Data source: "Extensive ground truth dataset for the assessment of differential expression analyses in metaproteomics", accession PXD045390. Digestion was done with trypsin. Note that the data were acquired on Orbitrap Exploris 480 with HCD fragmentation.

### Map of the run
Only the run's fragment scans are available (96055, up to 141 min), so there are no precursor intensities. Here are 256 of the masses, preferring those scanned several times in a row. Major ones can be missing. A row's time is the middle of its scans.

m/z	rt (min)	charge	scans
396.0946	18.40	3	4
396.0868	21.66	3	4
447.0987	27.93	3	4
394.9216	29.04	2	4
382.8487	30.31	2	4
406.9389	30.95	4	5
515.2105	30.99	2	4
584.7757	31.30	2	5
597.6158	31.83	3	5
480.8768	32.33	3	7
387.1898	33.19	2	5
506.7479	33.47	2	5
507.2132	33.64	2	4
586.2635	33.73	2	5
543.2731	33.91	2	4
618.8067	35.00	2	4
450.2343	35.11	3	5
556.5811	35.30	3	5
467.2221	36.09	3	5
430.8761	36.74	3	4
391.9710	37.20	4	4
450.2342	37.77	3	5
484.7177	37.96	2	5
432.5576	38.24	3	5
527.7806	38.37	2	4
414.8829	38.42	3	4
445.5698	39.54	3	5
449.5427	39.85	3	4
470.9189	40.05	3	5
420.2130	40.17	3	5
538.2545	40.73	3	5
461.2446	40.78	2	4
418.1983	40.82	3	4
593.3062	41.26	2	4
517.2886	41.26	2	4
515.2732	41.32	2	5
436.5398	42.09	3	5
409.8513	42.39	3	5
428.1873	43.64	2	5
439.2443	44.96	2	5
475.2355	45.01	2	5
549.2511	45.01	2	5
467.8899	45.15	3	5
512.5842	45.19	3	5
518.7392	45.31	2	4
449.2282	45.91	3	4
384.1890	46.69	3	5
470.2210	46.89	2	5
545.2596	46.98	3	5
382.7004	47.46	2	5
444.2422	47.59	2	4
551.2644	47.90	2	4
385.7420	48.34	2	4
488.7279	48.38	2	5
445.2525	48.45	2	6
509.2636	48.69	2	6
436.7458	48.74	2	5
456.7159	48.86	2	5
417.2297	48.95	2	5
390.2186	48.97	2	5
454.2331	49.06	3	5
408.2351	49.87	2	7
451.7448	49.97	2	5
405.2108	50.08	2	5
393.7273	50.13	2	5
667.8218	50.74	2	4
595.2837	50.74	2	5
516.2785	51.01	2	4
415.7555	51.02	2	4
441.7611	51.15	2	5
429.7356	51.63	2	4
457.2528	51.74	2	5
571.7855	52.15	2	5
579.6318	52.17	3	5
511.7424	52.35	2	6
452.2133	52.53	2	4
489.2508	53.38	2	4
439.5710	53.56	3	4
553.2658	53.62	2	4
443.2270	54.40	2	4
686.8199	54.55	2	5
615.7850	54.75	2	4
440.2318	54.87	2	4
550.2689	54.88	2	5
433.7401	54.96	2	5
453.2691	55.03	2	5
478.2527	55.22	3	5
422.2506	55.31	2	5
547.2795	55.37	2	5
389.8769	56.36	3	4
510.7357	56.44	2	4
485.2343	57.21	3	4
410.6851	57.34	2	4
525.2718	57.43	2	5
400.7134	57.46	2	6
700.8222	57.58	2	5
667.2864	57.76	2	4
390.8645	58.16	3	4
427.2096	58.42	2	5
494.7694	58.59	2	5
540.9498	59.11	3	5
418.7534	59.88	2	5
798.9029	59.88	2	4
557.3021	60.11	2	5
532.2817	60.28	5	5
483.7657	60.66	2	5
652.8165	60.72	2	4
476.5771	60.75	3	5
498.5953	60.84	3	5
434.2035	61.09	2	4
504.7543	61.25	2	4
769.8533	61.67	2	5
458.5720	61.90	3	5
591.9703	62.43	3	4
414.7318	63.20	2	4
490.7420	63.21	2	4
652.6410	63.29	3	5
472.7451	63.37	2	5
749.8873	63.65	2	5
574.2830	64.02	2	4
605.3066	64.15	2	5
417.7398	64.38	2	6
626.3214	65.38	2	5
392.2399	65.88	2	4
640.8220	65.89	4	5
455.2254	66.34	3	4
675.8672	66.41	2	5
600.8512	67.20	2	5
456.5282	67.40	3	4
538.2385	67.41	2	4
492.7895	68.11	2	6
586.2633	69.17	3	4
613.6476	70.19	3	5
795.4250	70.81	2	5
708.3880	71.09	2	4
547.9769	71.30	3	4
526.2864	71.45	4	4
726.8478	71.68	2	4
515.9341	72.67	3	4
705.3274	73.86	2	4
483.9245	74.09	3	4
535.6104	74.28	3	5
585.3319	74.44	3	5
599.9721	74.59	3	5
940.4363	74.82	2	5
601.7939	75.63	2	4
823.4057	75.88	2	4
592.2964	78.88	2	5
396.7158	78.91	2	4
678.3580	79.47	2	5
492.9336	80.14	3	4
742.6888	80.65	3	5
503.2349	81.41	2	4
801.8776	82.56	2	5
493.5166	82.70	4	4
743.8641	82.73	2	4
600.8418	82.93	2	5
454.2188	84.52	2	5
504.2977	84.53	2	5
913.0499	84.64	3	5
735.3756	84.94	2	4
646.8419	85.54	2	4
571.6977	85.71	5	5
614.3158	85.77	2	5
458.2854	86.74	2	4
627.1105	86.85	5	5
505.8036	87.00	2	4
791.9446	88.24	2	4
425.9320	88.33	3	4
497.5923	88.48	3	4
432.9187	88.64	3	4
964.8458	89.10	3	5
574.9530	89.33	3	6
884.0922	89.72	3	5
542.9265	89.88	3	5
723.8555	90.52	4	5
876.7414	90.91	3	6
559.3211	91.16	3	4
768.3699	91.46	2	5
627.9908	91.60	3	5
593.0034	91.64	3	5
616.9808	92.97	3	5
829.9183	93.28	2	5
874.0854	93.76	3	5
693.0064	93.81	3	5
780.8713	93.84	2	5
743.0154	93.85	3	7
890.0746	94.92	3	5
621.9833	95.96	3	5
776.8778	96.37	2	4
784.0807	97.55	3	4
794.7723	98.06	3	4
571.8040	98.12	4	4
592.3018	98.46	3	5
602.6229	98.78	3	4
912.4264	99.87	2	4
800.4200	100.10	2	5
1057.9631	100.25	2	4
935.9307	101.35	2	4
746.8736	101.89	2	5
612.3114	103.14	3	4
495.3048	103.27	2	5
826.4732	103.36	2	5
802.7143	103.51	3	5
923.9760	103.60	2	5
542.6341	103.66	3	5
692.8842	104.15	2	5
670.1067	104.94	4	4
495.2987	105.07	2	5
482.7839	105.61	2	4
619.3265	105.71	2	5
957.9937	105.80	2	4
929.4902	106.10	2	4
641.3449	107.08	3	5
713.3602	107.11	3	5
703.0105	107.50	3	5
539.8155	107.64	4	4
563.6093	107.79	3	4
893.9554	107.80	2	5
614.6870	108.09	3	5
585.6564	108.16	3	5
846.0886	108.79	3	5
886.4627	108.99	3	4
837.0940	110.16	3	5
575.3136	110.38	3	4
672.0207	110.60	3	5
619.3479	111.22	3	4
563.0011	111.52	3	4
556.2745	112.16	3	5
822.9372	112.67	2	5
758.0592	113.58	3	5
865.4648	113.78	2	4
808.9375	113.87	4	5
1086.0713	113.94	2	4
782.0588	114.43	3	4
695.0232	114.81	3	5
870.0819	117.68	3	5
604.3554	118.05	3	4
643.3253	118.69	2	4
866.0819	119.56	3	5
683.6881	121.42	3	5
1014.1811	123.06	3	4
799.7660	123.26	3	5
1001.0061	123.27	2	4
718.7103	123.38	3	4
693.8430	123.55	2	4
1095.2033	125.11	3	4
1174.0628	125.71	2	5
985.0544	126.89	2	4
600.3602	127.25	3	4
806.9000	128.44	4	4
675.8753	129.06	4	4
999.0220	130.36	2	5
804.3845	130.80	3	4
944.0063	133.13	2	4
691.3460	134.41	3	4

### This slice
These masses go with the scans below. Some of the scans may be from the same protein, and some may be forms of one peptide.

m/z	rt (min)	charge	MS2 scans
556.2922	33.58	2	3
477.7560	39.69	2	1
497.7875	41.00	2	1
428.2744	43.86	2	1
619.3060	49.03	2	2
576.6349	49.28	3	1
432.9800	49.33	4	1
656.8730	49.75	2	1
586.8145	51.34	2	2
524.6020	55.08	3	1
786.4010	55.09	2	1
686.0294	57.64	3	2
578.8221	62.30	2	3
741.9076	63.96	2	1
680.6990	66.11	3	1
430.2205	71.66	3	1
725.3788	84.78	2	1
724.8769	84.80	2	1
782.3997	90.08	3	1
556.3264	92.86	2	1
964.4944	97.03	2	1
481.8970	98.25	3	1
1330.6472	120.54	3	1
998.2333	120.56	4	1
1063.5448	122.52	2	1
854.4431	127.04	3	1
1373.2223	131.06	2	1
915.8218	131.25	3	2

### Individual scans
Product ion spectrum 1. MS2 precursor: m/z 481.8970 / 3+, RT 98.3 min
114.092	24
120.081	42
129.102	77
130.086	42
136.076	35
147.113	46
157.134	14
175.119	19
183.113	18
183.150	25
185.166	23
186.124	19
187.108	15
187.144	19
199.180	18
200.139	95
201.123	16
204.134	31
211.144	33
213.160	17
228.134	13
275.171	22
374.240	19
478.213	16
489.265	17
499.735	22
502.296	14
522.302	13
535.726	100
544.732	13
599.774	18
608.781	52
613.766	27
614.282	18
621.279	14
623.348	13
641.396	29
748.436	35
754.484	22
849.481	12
Annotated peaks: no ion series assigned
Match: no reliable match

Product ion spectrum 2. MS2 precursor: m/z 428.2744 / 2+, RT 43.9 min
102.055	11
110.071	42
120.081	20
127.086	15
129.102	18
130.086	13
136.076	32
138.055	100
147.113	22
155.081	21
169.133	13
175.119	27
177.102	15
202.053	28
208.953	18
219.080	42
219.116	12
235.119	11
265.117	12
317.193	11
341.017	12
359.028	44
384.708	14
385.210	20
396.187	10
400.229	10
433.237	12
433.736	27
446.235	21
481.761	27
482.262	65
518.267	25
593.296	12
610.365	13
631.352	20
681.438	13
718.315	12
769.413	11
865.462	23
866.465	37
Annotated peaks: no ion series assigned
Match: unidentified

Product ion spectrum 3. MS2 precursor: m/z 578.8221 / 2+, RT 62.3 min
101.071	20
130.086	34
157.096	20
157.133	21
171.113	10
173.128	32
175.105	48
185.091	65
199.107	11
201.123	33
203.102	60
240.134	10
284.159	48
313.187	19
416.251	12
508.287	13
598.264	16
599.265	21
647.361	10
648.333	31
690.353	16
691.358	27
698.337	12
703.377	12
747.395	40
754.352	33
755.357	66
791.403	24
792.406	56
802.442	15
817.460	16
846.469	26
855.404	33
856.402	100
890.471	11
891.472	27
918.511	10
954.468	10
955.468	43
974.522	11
Annotated peaks: 416.25 is y4, 240.13 is b3, 130.09 is y1-NH3, 891.47 is b10-H2O
Match: AAPTAVVMPATK
Match confidence: 60%
Source protein: SHOCT domain-containing protein (RL2095, Q1MHH6, Rhizobium johnstonii), if the peptide is right

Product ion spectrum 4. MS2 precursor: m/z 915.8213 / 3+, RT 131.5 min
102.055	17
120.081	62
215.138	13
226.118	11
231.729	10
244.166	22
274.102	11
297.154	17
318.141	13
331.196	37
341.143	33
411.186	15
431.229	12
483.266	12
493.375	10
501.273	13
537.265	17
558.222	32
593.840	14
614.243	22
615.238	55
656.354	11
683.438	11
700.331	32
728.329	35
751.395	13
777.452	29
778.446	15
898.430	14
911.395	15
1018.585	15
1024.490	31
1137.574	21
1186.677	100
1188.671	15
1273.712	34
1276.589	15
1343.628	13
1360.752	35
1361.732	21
Annotated peaks: 244.17 is y2, 331.20 is y3, 777.45 is y7, 1018.59 is y9, 1186.68 is y11, 593.84 is y11++, 1273.71 is y12, 1360.75 is y13, 274.10 is b3, 614.24 is b6, 911.40 is b9, 1024.49 is b10, 1137.57 is b11, 215.14 is int(TI), 226.12 is int(PQ), 297.15 is int(PAQ), 341.14 is int(PQD), 537.27 is int(PQDPV), 102.06 is imm(E), 120.08 is imm(F)
Match: SGEPQDPVTILTFSSPAQLFSVISPK
Match confidence: 90%
Source protein: Uncharacterized protein (pRL70167, Q1M9M6, Rhizobium johnstonii)

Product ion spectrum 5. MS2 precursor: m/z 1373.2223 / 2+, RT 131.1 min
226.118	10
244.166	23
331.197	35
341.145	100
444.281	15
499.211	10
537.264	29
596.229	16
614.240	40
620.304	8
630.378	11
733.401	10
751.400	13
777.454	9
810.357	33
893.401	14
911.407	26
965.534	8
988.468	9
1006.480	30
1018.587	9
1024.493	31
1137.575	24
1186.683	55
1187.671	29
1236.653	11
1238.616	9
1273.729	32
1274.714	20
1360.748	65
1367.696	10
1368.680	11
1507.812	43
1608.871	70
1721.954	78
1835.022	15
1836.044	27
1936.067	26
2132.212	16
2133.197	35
The same neutral mass as scan 4, at another charge and at about the same time. Shared peaks include that scan's b11, y2, y3, y7, y9, y11, y12 and y13.
Annotated peaks: 244.17 is y2, 331.20 is y3, 444.28 is y4, 630.38 is y6, 777.45 is y7, 1018.59 is y9, 1186.68 is y11, 1273.73 is y12, 1360.75 is y13, 1507.81 is y14, 1608.87 is y15, 1721.95 is y16, 1835.02 is y17, 1936.07 is y18, 2132.21 is y20, 1236.65 is y23++, 499.21 is b5, 614.24 is b6, 810.36 is b8, 911.41 is b9, 1024.49 is b10, 1137.58 is b11, 1238.62 is b12, 596.23 is b6-H2O, 893.40 is b9-H2O, 1006.48 is b10-H2O, 1367.70 is b13-H2O, 1368.68 is b13-NH3, 226.12 is int(PQ), 341.15 is int(PQD), 537.26 is int(PQDPV)
Match: SGEPQDPVTILTFSSPAQLFSVISPK
Match confidence: 99%
Source protein: Uncharacterized protein (pRL70167, Q1M9M6, Rhizobium johnstonii)

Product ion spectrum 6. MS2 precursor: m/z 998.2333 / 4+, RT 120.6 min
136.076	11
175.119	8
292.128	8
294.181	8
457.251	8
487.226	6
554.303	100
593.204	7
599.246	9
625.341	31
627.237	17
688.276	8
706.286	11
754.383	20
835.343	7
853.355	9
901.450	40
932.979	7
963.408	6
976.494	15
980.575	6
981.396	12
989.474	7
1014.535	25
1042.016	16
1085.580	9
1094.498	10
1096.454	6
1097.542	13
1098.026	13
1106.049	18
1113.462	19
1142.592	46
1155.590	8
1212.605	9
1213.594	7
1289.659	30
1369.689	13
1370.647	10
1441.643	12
Annotated peaks: 175.12 is y1, 980.58 is y9, 932.98 is y17++, 976.49 is y18++, 1042.02 is y19++, 1106.05 is y20++, 1155.59 is y21++, 1212.61 is y22++, 292.13 is b2, 627.24 is b5, 1113.46 is b10, 1097.54 is y20-NH3++, 706.29 is b6-H2O, 1096.45 is b10-NH3, 599.25 is a5, 487.23 is int(PNFGA), 136.08 is imm(Y)
Match: YQDGYPNFGAPLTAANVQMSDEQAAELQHQLTALAAR
Match confidence: 90%
Source protein: SHOCT domain-containing protein (RL2095, Q1MHH6, Rhizobium johnstonii)

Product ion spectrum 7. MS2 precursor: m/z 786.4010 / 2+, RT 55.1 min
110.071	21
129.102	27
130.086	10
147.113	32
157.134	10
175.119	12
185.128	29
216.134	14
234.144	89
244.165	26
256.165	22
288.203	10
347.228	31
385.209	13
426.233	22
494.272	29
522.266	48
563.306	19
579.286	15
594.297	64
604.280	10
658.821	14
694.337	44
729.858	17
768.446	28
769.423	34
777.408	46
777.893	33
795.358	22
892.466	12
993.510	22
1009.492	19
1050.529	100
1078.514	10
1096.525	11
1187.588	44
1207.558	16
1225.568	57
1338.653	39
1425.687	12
Annotated peaks: 147.11 is y1, 234.14 is y2, 347.23 is y3, 563.31 is y5, 892.47 is y8, 993.51 is y9, 1050.53 is y10, 1187.59 is y11, 594.30 is y11++, 658.82 is y12++, 694.34 is y13++, 729.86 is y14++, 185.13 is b2, 256.17 is b3, 385.21 is b4, 522.27 is b5, 579.29 is b6, 795.36 is b8, 1009.49 is b10, 1096.53 is b11, 1225.57 is b12, 1338.65 is b13, 1425.69 is b14, 129.10 is y1-H2O, 130.09 is y1-NH3, 216.13 is y2-H2O, 1078.51 is b11-H2O, 1207.56 is b12-H2O, 604.28 is b12-H2O++, 157.13 is a2, 494.27 is a5, 110.07 is imm(H)
Match: LAAEHGTDTLSEISK
Match confidence: 99%
Source protein: SHOCT domain-containing protein (RL2095, Q1MHH6, Rhizobium johnstonii)

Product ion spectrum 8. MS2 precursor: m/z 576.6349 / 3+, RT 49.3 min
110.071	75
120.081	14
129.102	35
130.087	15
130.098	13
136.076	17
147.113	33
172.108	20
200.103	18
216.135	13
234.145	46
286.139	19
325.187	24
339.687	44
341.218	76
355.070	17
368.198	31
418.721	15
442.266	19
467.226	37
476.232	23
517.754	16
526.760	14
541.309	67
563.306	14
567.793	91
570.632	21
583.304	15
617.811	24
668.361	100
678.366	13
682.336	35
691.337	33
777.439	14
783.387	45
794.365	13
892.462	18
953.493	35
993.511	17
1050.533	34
Relative to scan 7, this peptide measures about 156.10 Da heavier. Recurring here: that scan's y1, y2, y5, y8, y9 and y10. Shifted by that mass: scan 7's b4 to 541.31 (b5 here), b5 to 678.37 (b6 here).
Annotated peaks: 147.11 is y1, 234.15 is y2, 563.31 is y5, 777.44 is y7, 892.46 is y8, 993.51 is y9, 1050.53 is y10, 541.31 is b5, 678.37 is b6, 339.69 is b6++, 368.20 is b7++, 418.72 is b8++, 476.23 is b9++, 526.76 is b10++, 583.30 is b11++, 691.34 is b13++, 129.10 is y1-H2O, 130.09 is y1-NH3, 216.14 is y2-H2O, 467.23 is b9-H2O++, 517.75 is b10-H2O++, 617.81 is b12-H2O++, 682.34 is b13-H2O++, 570.63 is precursor-H2O+++, 110.07 is imm(H)
Match: RLAAEHGTDTLSEISK
Match confidence: 99%
Source protein: SHOCT domain-containing protein (RL2095, Q1MHH6, Rhizobium johnstonii)
Likely also present: QAGLDPETPPK, charge 2, m/z 576.80; its peaks: 200.10 is b2, 341.22 is y3, 442.27 is y4, 668.36 is y6, 783.39 is y7, 953.49 is y9

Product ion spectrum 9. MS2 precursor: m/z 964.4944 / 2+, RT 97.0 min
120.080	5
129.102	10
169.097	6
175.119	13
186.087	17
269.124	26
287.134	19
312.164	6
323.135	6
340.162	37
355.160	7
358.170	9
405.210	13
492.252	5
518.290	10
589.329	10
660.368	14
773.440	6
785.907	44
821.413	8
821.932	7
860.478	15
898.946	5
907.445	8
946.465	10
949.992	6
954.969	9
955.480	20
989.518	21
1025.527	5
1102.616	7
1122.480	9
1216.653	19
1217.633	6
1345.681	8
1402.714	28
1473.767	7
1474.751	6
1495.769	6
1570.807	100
Annotated peaks: 175.12 is y1, 405.21 is y3, 518.29 is y4, 589.33 is y5, 660.37 is y6, 773.44 is y7, 860.48 is y8, 989.52 is y9, 1102.62 is y10, 1216.65 is y11, 1345.68 is y12, 1402.71 is y13, 1473.77 is y14, 1570.81 is y15, 785.91 is y15++, 821.41 is y16++, 186.09 is b2, 287.13 is b3, 358.17 is b4, 269.12 is b3-H2O, 340.16 is b4-H2O, 955.48 is precursor-H2O++, 169.10 is int(AP), 355.16 is int(PAGE)
Match: GQTAPAGENLESIAALTER
Match confidence: 99%
Source protein: C4-dicarboxylate transport sensor protein (dctB, Q1MDR4, Rhizobium johnstonii)

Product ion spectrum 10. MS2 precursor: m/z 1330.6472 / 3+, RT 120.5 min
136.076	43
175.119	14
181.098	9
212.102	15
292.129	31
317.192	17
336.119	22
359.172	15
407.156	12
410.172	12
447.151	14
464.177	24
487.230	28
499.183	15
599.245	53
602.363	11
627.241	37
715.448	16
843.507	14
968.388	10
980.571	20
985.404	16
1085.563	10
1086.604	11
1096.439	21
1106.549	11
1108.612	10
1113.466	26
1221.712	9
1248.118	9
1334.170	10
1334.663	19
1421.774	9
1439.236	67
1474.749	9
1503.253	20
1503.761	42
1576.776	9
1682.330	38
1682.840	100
Same neutral mass as scan 6, in a different charge state and at about the same time. Shared peaks include scan 6's b2, b5, b10, y1 and y9.
Annotated peaks: 175.12 is y1, 317.19 is y3, 602.36 is y6, 715.45 is y7, 843.51 is y8, 980.57 is y9, 1108.61 is y10, 1221.71 is y11, 1421.77 is y13, 1248.12 is y23++, 1334.17 is y25++, 1439.24 is y27++, 1474.75 is y28++, 1503.25 is y29++, 1576.78 is y30++, 1682.33 is y32++, 292.13 is b2, 407.16 is b3, 464.18 is b4, 627.24 is b5, 985.40 is b8, 1113.47 is b10, 447.15 is b4-NH3, 968.39 is b8-NH3, 1096.44 is b10-NH3, 599.25 is a5, 212.10 is int(PN), 336.12 is int(DGY), 359.17 is int(PNF), 487.23 is int(PNFGA), 136.08 is imm(Y), 1334.66 is y25++ M+1, 1503.76 is y29++ M+1, 1682.84 is y32++ M+1
Match: YQDGYPNFGAPLTAANVQMSDEQAAELQHQLTALAAR
Match confidence: 99%
Source protein: SHOCT domain-containing protein (RL2095, Q1MHH6, Rhizobium johnstonii)

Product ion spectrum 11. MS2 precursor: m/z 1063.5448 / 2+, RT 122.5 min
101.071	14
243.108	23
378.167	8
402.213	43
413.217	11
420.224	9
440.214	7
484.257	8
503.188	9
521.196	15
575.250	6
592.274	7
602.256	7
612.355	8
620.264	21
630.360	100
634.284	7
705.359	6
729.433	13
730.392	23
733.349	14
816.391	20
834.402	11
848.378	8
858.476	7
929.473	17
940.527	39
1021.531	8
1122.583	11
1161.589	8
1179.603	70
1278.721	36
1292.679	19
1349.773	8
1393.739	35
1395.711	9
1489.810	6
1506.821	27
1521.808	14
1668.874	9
Annotated peaks: 730.39 is y6, 940.53 is y8, 1278.72 is y11, 1521.81 is y14, 1668.87 is y15, 848.38 is b8, 440.21 is b4-H2O, 101.07 is imm(Q)
Match: ESLQFGDAPLQPLPLDMVR
Match confidence: 90%
Source protein: C4-dicarboxylate transport sensor protein (dctB, Q1MDR4, Rhizobium johnstonii)

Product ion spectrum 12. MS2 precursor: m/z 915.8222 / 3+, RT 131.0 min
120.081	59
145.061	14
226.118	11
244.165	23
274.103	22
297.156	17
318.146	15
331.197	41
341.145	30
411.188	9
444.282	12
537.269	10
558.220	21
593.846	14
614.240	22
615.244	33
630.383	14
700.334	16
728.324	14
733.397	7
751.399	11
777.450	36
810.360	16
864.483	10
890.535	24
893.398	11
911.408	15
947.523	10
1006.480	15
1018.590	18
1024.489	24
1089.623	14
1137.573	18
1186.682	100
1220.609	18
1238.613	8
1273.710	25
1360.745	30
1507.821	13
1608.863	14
Same precursor as scan 4 and at about the same time. The peaks in common include scan 4's y2, y3, y7, y9, y11, y11++, y12 and y13.
Annotated peaks: 244.17 is y2, 331.20 is y3, 444.28 is y4, 630.38 is y6, 777.45 is y7, 890.54 is y8, 1018.59 is y9, 1089.62 is y10, 1186.68 is y11, 593.85 is y11++, 1273.71 is y12, 1360.75 is y13, 1507.82 is y14, 1608.86 is y15, 145.06 is b2, 274.10 is b3, 614.24 is b6, 810.36 is b8, 911.41 is b9, 1024.49 is b10, 1137.57 is b11, 1238.61 is b12, 893.40 is b9-H2O, 1006.48 is b10-H2O, 1220.61 is b12-H2O, 226.12 is int(PQ), 297.16 is int(PAQ), 341.15 is int(PQD), 537.27 is int(PQDPV), 120.08 is imm(F)
Match: SGEPQDPVTILTFSSPAQLFSVISPK
Match confidence: 90%
Source protein: Uncharacterized protein (pRL70167, Q1M9M6, Rhizobium johnstonii)

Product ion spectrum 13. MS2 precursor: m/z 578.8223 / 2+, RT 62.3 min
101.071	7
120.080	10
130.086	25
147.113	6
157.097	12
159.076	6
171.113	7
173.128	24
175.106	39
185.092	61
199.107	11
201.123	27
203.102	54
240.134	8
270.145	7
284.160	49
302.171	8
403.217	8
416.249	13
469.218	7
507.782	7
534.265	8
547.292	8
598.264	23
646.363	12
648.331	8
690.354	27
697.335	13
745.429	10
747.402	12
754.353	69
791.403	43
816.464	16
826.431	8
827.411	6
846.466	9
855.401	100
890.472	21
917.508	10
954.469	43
Annotated peaks: 147.11 is y1, 416.25 is y4, 547.29 is y5, 646.36 is y6, 745.43 is y7, 816.46 is y8, 917.51 is y9, 507.78 is y10++, 240.13 is b3, 130.09 is y1-NH3, 302.17 is y3-NH3
Match: AAPTAVVMPATK
Match confidence: 90%
Source protein: SHOCT domain-containing protein (RL2095, Q1MHH6, Rhizobium johnstonii)

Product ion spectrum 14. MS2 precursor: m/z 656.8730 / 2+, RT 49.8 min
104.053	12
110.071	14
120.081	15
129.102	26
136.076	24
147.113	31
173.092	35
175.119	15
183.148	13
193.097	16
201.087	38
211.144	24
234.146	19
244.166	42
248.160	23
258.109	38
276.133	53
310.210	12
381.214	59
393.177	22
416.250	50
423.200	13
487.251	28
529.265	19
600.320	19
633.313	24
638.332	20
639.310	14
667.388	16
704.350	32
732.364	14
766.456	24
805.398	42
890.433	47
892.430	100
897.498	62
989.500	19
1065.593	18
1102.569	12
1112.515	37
Annotated peaks: 147.11 is y1, 248.16 is y2, 416.25 is y4, 667.39 is b7, 766.46 is b8, 897.50 is b9, 1065.59 is b11, 129.10 is y1-H2O, 104.05 is imm(M)
Match: RAAPTAVVMPATK
Match confidence: 90%
Source protein: SHOCT domain-containing protein (RL2095, Q1MHH6, Rhizobium johnstonii)

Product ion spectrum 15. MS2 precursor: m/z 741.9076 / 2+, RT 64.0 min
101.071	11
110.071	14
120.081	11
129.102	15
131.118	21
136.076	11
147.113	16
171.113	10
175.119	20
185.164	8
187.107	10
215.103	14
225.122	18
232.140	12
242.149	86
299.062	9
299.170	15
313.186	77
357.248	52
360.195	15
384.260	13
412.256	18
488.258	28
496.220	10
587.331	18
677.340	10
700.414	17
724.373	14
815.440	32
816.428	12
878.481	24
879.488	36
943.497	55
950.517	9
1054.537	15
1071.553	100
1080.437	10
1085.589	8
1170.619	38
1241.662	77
Annotated peaks: 175.12 is y1, 360.20 is y3, 488.26 is y4, 587.33 is y5, 700.41 is y6, 815.44 is y7, 943.50 is y8, 1071.55 is y9, 1170.62 is y10, 1241.66 is y11, 242.15 is b2, 313.19 is b3, 412.26 is b4, 1054.54 is y9-NH3, 225.12 is b2-NH3, 878.48 is b8-H2O, 384.26 is a4, 171.11 is int(AV), 299.17 is int(QAV), 101.07 is imm(Q)
Match: LQAVQQDLVQANR
Match confidence: 99%
Source protein: C4-dicarboxylate transport sensor protein (dctB, Q1MDR4, Rhizobium johnstonii)

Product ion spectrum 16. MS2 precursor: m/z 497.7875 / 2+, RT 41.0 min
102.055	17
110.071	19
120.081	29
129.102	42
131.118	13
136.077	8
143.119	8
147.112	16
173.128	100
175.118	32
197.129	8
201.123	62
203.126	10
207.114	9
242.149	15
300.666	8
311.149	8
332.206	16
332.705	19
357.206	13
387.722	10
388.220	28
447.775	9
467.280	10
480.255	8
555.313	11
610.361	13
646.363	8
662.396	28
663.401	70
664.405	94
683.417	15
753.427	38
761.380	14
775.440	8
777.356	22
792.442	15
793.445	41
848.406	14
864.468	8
Annotated peaks: 147.11 is y1, 753.43 is y7, 242.15 is b2, 555.31 is b5, 129.10 is y1-H2O, 864.47 is y8-NH3, 102.06 is imm(E), 110.07 is imm(H)
Match: LQAEIVGHK
Match confidence: 90%
Source protein: C4-dicarboxylate transport sensor protein (dctB, Q1MDR4, Rhizobium johnstonii)

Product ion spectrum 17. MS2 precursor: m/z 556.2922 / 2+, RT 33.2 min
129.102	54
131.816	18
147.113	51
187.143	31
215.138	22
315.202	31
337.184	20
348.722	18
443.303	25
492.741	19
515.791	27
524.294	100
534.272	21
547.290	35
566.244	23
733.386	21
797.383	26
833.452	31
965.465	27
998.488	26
Annotated peaks: no ion series assigned
Match: unidentified

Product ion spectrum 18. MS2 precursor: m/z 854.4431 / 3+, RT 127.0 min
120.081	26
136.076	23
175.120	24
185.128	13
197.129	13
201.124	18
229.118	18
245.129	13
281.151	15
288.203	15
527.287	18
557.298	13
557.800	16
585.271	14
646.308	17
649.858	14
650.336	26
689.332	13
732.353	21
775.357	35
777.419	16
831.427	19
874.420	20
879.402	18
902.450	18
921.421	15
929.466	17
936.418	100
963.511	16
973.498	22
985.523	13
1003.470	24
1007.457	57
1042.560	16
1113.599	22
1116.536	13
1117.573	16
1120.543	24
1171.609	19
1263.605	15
Annotated peaks: 175.12 is y1, 879.40 is y8, 936.42 is y9, 1007.46 is y10, 1120.54 is y11, 185.13 is b2, 1042.56 is b10, 1113.60 is b11, 120.08 is imm(F)
Match: ALPFVLSQDAALAAALAGNDAGAFER selected as M+2
Match confidence: 90%
Source protein: C4-dicarboxylate transport sensor protein (dctB, Q1MDR4, Rhizobium johnstonii)

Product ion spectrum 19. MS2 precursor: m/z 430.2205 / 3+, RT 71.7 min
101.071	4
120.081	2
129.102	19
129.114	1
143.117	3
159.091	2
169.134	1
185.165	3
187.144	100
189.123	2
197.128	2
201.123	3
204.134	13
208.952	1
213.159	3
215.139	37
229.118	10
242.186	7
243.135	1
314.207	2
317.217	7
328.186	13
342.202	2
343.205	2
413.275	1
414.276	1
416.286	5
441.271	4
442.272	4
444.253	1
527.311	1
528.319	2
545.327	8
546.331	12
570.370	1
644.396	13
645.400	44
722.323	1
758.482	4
Annotated peaks: no ion series assigned
Match: unidentified
Seems to contain ions of: TLVEVLKG, charge 2, m/z 429.77; its peaks: 204.13 is y2, 215.14 is b2, 314.21 is b3, 317.22 is y3, 416.29 is y4, 545.33 is y5, 644.40 is y6

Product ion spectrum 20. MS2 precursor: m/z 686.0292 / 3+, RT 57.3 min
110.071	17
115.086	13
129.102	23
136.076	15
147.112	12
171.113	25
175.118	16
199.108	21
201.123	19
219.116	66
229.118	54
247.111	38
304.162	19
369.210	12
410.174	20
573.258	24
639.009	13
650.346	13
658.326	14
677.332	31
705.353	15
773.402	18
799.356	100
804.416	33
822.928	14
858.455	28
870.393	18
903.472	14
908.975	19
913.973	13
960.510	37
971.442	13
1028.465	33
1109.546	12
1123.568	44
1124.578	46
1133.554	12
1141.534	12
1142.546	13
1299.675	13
Annotated peaks: 147.11 is y1, 1299.68 is y14, 650.35 is y14++, 773.40 is y16++, 822.93 is y17++, 858.46 is y18++, 908.98 is y19++, 129.10 is y1-H2O, 201.12 is y2-NH3, 115.09 is a2
Match: AAPTAVVM[+15.9949]PATKGEAAEGGLAK
Match confidence: 90%
Source protein: SHOCT domain-containing protein (RL2095, Q1MHH6, Rhizobium johnstonii)
Likely also present: VEIGTAPEPGDER, charge 2, m/z 685.33; its peaks: 175.12 is y1, 229.12 is b2, 304.16 is y2, 573.26 is y5, 799.36 is y7, 870.39 is y8, 971.44 is y9, 1028.47 is y10

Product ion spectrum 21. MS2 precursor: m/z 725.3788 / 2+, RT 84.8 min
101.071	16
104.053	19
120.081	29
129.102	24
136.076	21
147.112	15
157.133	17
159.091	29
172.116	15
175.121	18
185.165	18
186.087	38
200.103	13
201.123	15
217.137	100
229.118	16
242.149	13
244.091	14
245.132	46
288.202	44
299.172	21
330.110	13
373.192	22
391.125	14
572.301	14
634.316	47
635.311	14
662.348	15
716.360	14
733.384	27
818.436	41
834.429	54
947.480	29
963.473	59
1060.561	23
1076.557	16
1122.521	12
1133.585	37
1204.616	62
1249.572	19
Annotated peaks: 175.12 is y1, 288.20 is y2, 634.32 is y6, 733.38 is y7, 834.43 is y8, 963.47 is y9, 1076.56 is y10, 1133.59 is y11, 1204.62 is y12, 245.13 is b2, 373.19 is b4, 716.36 is b7, 217.14 is a2, 201.12 is int(TV), 229.12 is int(DI), 242.15 is int(IAG), 104.05 is imm(M)
Match: MIAGLETVSSGDIR selected as M+1
Match confidence: 99%
Source protein: Sugar ABC transporter ATP-binding protein (ugpC, A0A179BLY9, Rhizobium leguminosarum)

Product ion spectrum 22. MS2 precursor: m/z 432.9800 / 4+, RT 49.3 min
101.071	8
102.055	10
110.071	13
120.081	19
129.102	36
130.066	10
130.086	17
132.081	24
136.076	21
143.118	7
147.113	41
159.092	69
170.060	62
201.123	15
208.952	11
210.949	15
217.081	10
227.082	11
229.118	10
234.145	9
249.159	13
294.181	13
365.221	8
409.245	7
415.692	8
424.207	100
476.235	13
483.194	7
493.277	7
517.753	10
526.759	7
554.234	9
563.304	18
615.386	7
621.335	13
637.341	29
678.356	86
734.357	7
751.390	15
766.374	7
Annotated peaks: 147.11 is y1, 234.15 is y2, 563.30 is y5, 476.24 is b9++, 526.76 is b10++, 129.10 is y1-H2O, 130.09 is y1-NH3, 517.75 is b10-H2O++, 102.06 is imm(E), 110.07 is imm(H)
Match: RLAAEHGTDTLSEISK selected as M+1
Match confidence: 90%
Source protein: SHOCT domain-containing protein (RL2095, Q1MHH6, Rhizobium johnstonii)

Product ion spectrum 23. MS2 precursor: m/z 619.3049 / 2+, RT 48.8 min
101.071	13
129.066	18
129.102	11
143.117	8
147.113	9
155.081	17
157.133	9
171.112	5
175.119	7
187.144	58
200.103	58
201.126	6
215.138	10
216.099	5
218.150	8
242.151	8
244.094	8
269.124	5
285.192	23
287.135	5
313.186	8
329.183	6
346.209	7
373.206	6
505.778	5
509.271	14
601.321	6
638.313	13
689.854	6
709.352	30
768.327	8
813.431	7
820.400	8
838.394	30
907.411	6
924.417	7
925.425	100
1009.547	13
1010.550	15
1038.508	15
Annotated peaks: 147.11 is y1, 218.15 is y2, 346.21 is y3, 509.27 is y4, 638.31 is y5, 709.35 is y6, 838.39 is y7, 925.43 is y8, 1038.51 is y9, 129.07 is b2, 200.10 is b3, 313.19 is b4, 129.10 is y1-H2O, 201.13 is y2-NH3, 329.18 is y3-NH3, 907.41 is y8-H2O, 101.07 is a2, 285.19 is a4, 242.15 is int(GAL)
Match: AGALSEAEYQAK
Match confidence: 50%
Next best: AGAISEAEYQAK - 50%
Source protein: SHOCT domain-containing protein (RL2095, Q1MHH6, Rhizobium johnstonii)

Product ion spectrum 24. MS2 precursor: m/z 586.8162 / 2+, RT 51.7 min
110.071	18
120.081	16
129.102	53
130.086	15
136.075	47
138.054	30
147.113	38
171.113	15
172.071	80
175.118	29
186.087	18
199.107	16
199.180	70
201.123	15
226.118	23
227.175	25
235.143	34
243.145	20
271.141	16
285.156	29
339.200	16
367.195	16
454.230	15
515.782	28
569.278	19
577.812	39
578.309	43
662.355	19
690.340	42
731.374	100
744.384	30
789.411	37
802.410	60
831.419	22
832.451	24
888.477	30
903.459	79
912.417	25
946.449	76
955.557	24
Against scan 13, this peptide measures about 15.99 Da heavier. The peaks in common include scan 13's y1. Moved by the same mass, divided by the ion's charge: that scan's y6 to 662.36, y8 to 832.45, y10++ to 515.78.
Annotated peaks: 147.11 is y1, 662.36 is y6, 832.45 is y8, 515.78 is y10++, 129.10 is y1-H2O, 130.09 is y1-NH3, 744.38 is y7-NH3, 577.81 is precursor-H2O++, 578.31 is precursor-NH3++
Match: AAPTAVVM[+15.9949]PATK
Match confidence: 75%
Next best: LIDSPANSEVK - 10%
Source protein: SHOCT domain-containing protein (RL2095, Q1MHH6, Rhizobium johnstonii), if the peptide is right
Likely also present: GNVTAPQEVMK, charge 2, m/z 587.29; its peaks: 172.07 is b2, 271.14 is b3, 731.37 is y6, 802.41 is y7, 903.46 is y8

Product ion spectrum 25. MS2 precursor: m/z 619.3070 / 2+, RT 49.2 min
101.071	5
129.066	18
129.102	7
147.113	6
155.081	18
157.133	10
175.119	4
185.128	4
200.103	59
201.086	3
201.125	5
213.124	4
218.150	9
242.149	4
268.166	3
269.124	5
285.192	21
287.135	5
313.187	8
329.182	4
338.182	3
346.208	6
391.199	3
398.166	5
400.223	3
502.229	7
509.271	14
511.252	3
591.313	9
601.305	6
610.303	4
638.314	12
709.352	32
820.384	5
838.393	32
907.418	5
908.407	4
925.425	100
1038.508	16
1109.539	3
Annotated peaks: 147.11 is y1, 218.15 is y2, 346.21 is y3, 509.27 is y4, 638.31 is y5, 709.35 is y6, 838.39 is y7, 925.43 is y8, 1038.51 is y9, 1109.54 is y10, 129.07 is b2, 200.10 is b3, 313.19 is b4, 400.22 is b5, 129.10 is y1-H2O, 201.13 is y2-NH3, 329.18 is y3-NH3, 820.38 is y7-H2O, 907.42 is y8-H2O, 908.41 is y8-NH3, 511.25 is b6-H2O, 101.07 is a2, 285.19 is a4, 610.30 is precursor-H2O++, 157.13 is int(AL-CO), 185.13 is int(AL), 201.09 is int(EA), 242.15 is int(GAL)
Match: AGALSEAEYQAK
Match confidence: 50%
Next best: AGAISEAEYQAK - 50%
Source protein: SHOCT domain-containing protein (RL2095, Q1MHH6, Rhizobium johnstonii)

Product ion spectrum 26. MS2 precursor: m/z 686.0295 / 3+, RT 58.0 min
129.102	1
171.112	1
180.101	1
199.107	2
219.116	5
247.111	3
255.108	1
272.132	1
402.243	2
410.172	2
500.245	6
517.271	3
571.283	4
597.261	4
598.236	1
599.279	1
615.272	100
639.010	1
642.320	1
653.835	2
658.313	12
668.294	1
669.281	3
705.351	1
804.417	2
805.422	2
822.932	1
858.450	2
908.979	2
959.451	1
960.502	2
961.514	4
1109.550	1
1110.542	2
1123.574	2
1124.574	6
The same precursor as scan 20. Recurring here: that scan's y17++, y18++ and y19++.
Annotated peaks: 822.93 is y17++, 858.45 is y18++, 908.98 is y19++, 129.10 is y1-H2O
Match: AAPTAVVM[+15.9949]PATKGEAAEGGLAK
Match confidence: 60%
Source protein: SHOCT domain-containing protein (RL2095, Q1MHH6, Rhizobium johnstonii), if the peptide is right
Likely also present: M[+15.9949]VYGVVQTETAR, charge 2, m/z 685.34; its peaks: 247.11 is b2, 410.17 is b3, 705.35 is y6, 804.42 is y7, 1123.57 is y10

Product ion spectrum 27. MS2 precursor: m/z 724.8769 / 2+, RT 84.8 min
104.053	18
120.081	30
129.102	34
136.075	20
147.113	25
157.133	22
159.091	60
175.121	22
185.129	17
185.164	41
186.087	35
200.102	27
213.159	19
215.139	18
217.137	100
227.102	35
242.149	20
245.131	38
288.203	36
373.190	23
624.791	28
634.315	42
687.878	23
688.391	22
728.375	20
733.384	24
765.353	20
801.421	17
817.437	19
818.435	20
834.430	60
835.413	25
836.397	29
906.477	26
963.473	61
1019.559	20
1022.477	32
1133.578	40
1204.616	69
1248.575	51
Annotated peaks: 175.12 is y1, 288.20 is y2, 634.32 is y6, 733.38 is y7, 834.43 is y8, 963.47 is y9, 1133.58 is y11, 1204.62 is y12, 245.13 is b2, 373.19 is b4, 217.14 is a2, 157.13 is int(IA-CO), 185.13 is int(IA), 242.15 is int(IAG), 104.05 is imm(M)
Match: MIAGLETVSSGDIR
Match confidence: 99%
Source protein: Sugar ABC transporter ATP-binding protein (ugpC, A0A179BLY9, Rhizobium leguminosarum)

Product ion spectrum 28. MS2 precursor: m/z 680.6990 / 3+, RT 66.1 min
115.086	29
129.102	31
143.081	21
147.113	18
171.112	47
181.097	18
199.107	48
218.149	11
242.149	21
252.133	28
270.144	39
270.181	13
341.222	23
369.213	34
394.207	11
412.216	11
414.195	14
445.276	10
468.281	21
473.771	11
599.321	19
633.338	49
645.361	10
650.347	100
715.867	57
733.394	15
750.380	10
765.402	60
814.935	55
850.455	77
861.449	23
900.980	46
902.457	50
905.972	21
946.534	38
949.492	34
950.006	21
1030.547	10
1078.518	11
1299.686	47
Compared with scan 20, the neutral mass is about 15.99 Da lighter. Shared peaks include scan 20's y1, y14 and y14++. Moved by the same mass, divided by the ion's charge: that scan's y16++ to 765.40, y17++ to 814.94, y18++ to 850.46, y19++ to 900.98.
Annotated peaks: 147.11 is y1, 218.15 is y2, 445.28 is y5, 645.36 is y7, 902.46 is y10, 1030.55 is y11, 1299.69 is y14, 650.35 is y14++, 715.87 is y15++, 765.40 is y16++, 814.94 is y17++, 850.46 is y18++, 900.98 is y19++, 633.34 is y20+++, 143.08 is b2, 412.22 is b5, 129.10 is y1-H2O, 394.21 is b5-H2O, 115.09 is a2, 171.11 is int(AV), 181.10 is int(PT-H2O), 199.11 is int(PT), 242.15 is int(GLA), 252.13 is int(APT-H2O), 270.14 is int(APT), 270.18 is int(AVV), 369.21 is int(PTAV), 468.28 is int(PTAVV), 599.32 is int(PTAVVM)
Match: AAPTAVVMPATKGEAAEGGLAK
Match confidence: 99%
Source protein: SHOCT domain-containing protein (RL2095, Q1MHH6, Rhizobium johnstonii)

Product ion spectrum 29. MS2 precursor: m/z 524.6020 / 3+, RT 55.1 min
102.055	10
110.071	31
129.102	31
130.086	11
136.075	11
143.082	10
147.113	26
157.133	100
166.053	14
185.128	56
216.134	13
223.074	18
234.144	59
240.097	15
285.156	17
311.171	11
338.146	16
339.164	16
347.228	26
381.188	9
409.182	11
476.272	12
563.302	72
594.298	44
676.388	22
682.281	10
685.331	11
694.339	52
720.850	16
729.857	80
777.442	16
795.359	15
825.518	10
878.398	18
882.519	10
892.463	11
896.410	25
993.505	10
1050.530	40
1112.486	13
The same neutral mass as scan 7, in a different charge state and at about the same time. Shared peaks include scan 7's y3, y5, y8, y9, y10, y11++, y13++ and y14++.
Annotated peaks: 147.11 is y1, 234.14 is y2, 347.23 is y3, 476.27 is y4, 563.30 is y5, 676.39 is y6, 777.44 is y7, 892.46 is y8, 993.51 is y9, 1050.53 is y10, 594.30 is y11++, 694.34 is y13++, 729.86 is y14++, 185.13 is b2, 795.36 is b8, 896.41 is b9, 129.10 is y1-H2O, 130.09 is y1-NH3, 216.13 is y2-H2O, 685.33 is y13-H2O++, 720.85 is y14-H2O++, 878.40 is b9-H2O, 157.13 is a2, 143.08 is int(AA), 338.15 is int(AEH), 409.18 is int(AAEH), 102.06 is imm(E), 110.07 is imm(H)
Match: LAAEHGTDTLSEISK
Match confidence: 99%
Source protein: SHOCT domain-containing protein (RL2095, Q1MHH6, Rhizobium johnstonii)

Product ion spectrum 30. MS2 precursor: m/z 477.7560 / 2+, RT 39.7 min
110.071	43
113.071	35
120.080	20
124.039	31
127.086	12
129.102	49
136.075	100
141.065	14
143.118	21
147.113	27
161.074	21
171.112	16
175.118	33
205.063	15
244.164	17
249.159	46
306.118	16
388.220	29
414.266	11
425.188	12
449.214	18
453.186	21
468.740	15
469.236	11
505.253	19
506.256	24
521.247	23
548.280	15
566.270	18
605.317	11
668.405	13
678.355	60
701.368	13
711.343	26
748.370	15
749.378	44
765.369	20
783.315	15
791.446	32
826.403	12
Annotated peaks: 147.11 is y1, 244.16 is y2, 678.36 is y5, 548.28 is b4, 711.34 is b5, 129.10 is y1-H2O, 249.16 is a2, 469.24 is precursor-NH3++, 136.08 is imm(Y)
Match: YLDRYPK
Match confidence: 99%
Source protein: Sugar ABC transporter ATP-binding protein (ugpC, A0A179BLY9, Rhizobium leguminosarum)

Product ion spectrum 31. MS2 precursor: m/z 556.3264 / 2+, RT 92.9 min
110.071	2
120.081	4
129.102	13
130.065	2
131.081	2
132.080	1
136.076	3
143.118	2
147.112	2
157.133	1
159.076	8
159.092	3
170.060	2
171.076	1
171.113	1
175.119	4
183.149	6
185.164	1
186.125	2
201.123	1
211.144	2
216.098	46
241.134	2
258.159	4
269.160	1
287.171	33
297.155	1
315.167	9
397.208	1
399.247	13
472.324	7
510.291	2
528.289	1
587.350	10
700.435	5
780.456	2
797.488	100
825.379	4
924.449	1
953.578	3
Annotated peaks: 175.12 is y1, 472.32 is y4, 587.35 is y5, 700.44 is y6, 797.49 is y7, 399.25 is y7++, 953.58 is y9, 159.08 is b2, 216.10 is b3, 315.17 is b4, 780.46 is y7-NH3, 297.16 is b4-H2O, 131.08 is a2, 287.17 is a4, 183.15 is int(PI-CO), 211.14 is int(PI), 397.21 is int(PIDA), 510.29 is int(PIDAL)
Match: TGGVPIDALIR
Match confidence: 99%
Source protein: Sugar ABC transporter ATP-binding protein (ugpC, A0A179BLY9, Rhizobium leguminosarum)

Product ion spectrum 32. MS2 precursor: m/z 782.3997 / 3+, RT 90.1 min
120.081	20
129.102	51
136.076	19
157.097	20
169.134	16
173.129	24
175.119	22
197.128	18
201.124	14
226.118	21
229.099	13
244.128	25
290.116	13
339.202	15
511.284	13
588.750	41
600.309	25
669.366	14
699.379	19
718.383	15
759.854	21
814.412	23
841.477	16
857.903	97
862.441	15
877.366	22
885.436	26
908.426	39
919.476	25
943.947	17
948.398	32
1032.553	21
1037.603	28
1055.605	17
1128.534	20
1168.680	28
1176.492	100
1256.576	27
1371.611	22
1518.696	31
Annotated peaks: 175.12 is y1, 877.37 is y8, 948.40 is y9, 1176.49 is y11, 588.75 is y11++, 841.48 is b8, 1055.61 is b10, 1168.68 is b11, 1037.60 is b10-H2O
Match: KIVVTDQGITLPMADTNADEGR selected as M+1
Match confidence: 90%
Source protein: Sugar ABC transporter ATP-binding protein (ugpC, A0A179BLY9, Rhizobium leguminosarum)

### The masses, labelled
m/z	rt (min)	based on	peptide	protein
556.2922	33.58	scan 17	not assigned	-
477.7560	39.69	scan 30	YLDRYPK	ugpC
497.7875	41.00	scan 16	LQAEIVGHK	dctB
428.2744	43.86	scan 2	not assigned	-
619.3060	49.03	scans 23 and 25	AGALSEAEYQAK (I or L uncertain)	SHOCT domain-containing protein (Q1MHH6)
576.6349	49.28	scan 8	RLAAEHGTDTLSEISK	SHOCT domain-containing protein (Q1MHH6)
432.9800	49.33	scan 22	RLAAEHGTDTLSEISK selected as M+1	SHOCT domain-containing protein (Q1MHH6)
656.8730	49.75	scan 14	RAAPTAVVMPATK	SHOCT domain-containing protein (Q1MHH6)
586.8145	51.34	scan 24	AAPTAVVM[+15.9949]PATK (uncertain)	SHOCT domain-containing protein (Q1MHH6), if the peptide is right
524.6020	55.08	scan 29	LAAEHGTDTLSEISK	SHOCT domain-containing protein (Q1MHH6)
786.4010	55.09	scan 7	LAAEHGTDTLSEISK	SHOCT domain-containing protein (Q1MHH6)
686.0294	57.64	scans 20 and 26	AAPTAVVM[+15.9949]PATKGEAAEGGLAK	SHOCT domain-containing protein (Q1MHH6)
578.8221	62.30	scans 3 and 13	AAPTAVVMPATK	SHOCT domain-containing protein (Q1MHH6)
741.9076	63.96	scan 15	LQAVQQDLVQANR	dctB
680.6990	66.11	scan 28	AAPTAVVMPATKGEAAEGGLAK	SHOCT domain-containing protein (Q1MHH6)
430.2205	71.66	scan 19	not assigned	-
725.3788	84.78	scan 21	MIAGLETVSSGDIR selected as M+1	ugpC
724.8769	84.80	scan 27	MIAGLETVSSGDIR	ugpC
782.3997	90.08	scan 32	KIVVTDQGITLPMADTNADEGR selected as M+1	ugpC
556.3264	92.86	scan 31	TGGVPIDALIR	ugpC
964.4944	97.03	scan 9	GQTAPAGENLESIAALTER	dctB
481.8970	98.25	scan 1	not assigned	-
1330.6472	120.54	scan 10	YQDGYPNFGAPLTAANVQMSDEQAAELQHQLTALAAR	SHOCT domain-containing protein (Q1MHH6)
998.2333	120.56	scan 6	YQDGYPNFGAPLTAANVQMSDEQAAELQHQLTALAAR	SHOCT domain-containing protein (Q1MHH6)
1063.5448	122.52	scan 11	ESLQFGDAPLQPLPLDMVR	dctB
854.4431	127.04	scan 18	ALPFVLSQDAALAAALAGNDAGAFER selected as M+2	dctB
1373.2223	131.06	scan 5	SGEPQDPVTILTFSSPAQLFSVISPK	Uncharacterized protein (Q1M9M6)
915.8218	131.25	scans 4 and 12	SGEPQDPVTILTFSSPAQLFSVISPK	Uncharacterized protein (Q1M9M6)

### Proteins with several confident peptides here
- Scans 6, 7, 8, 10, 13, 14, 20, 22, 23, 25, 28 and 29: 7 peptides of SHOCT domain-containing protein (RL2095, Q1MHH6, Rhizobium johnstonii). These scans cover residues 43-102, 105-116 and 122-137 of its 137 residues. Scans 3, 24 and 26 may belong here too.
- Scans 9, 11, 15, 16 and 18: 5 peptides of C4-dicarboxylate transport sensor protein (dctB, Q1MDR4, Rhizobium johnstonii). These scans cover residues 80-105, 248-266, 376-384, 390-402 and 438-456 of its 622 residues.
- Scans 21, 27, 30, 31 and 32: 4 peptides of Sugar ABC transporter ATP-binding protein (ugpC, A0A179BLY9, Rhizobium leguminosarum). These scans cover residues 48-61, 126-132, 253-274 and 312-322 of its 353 residues.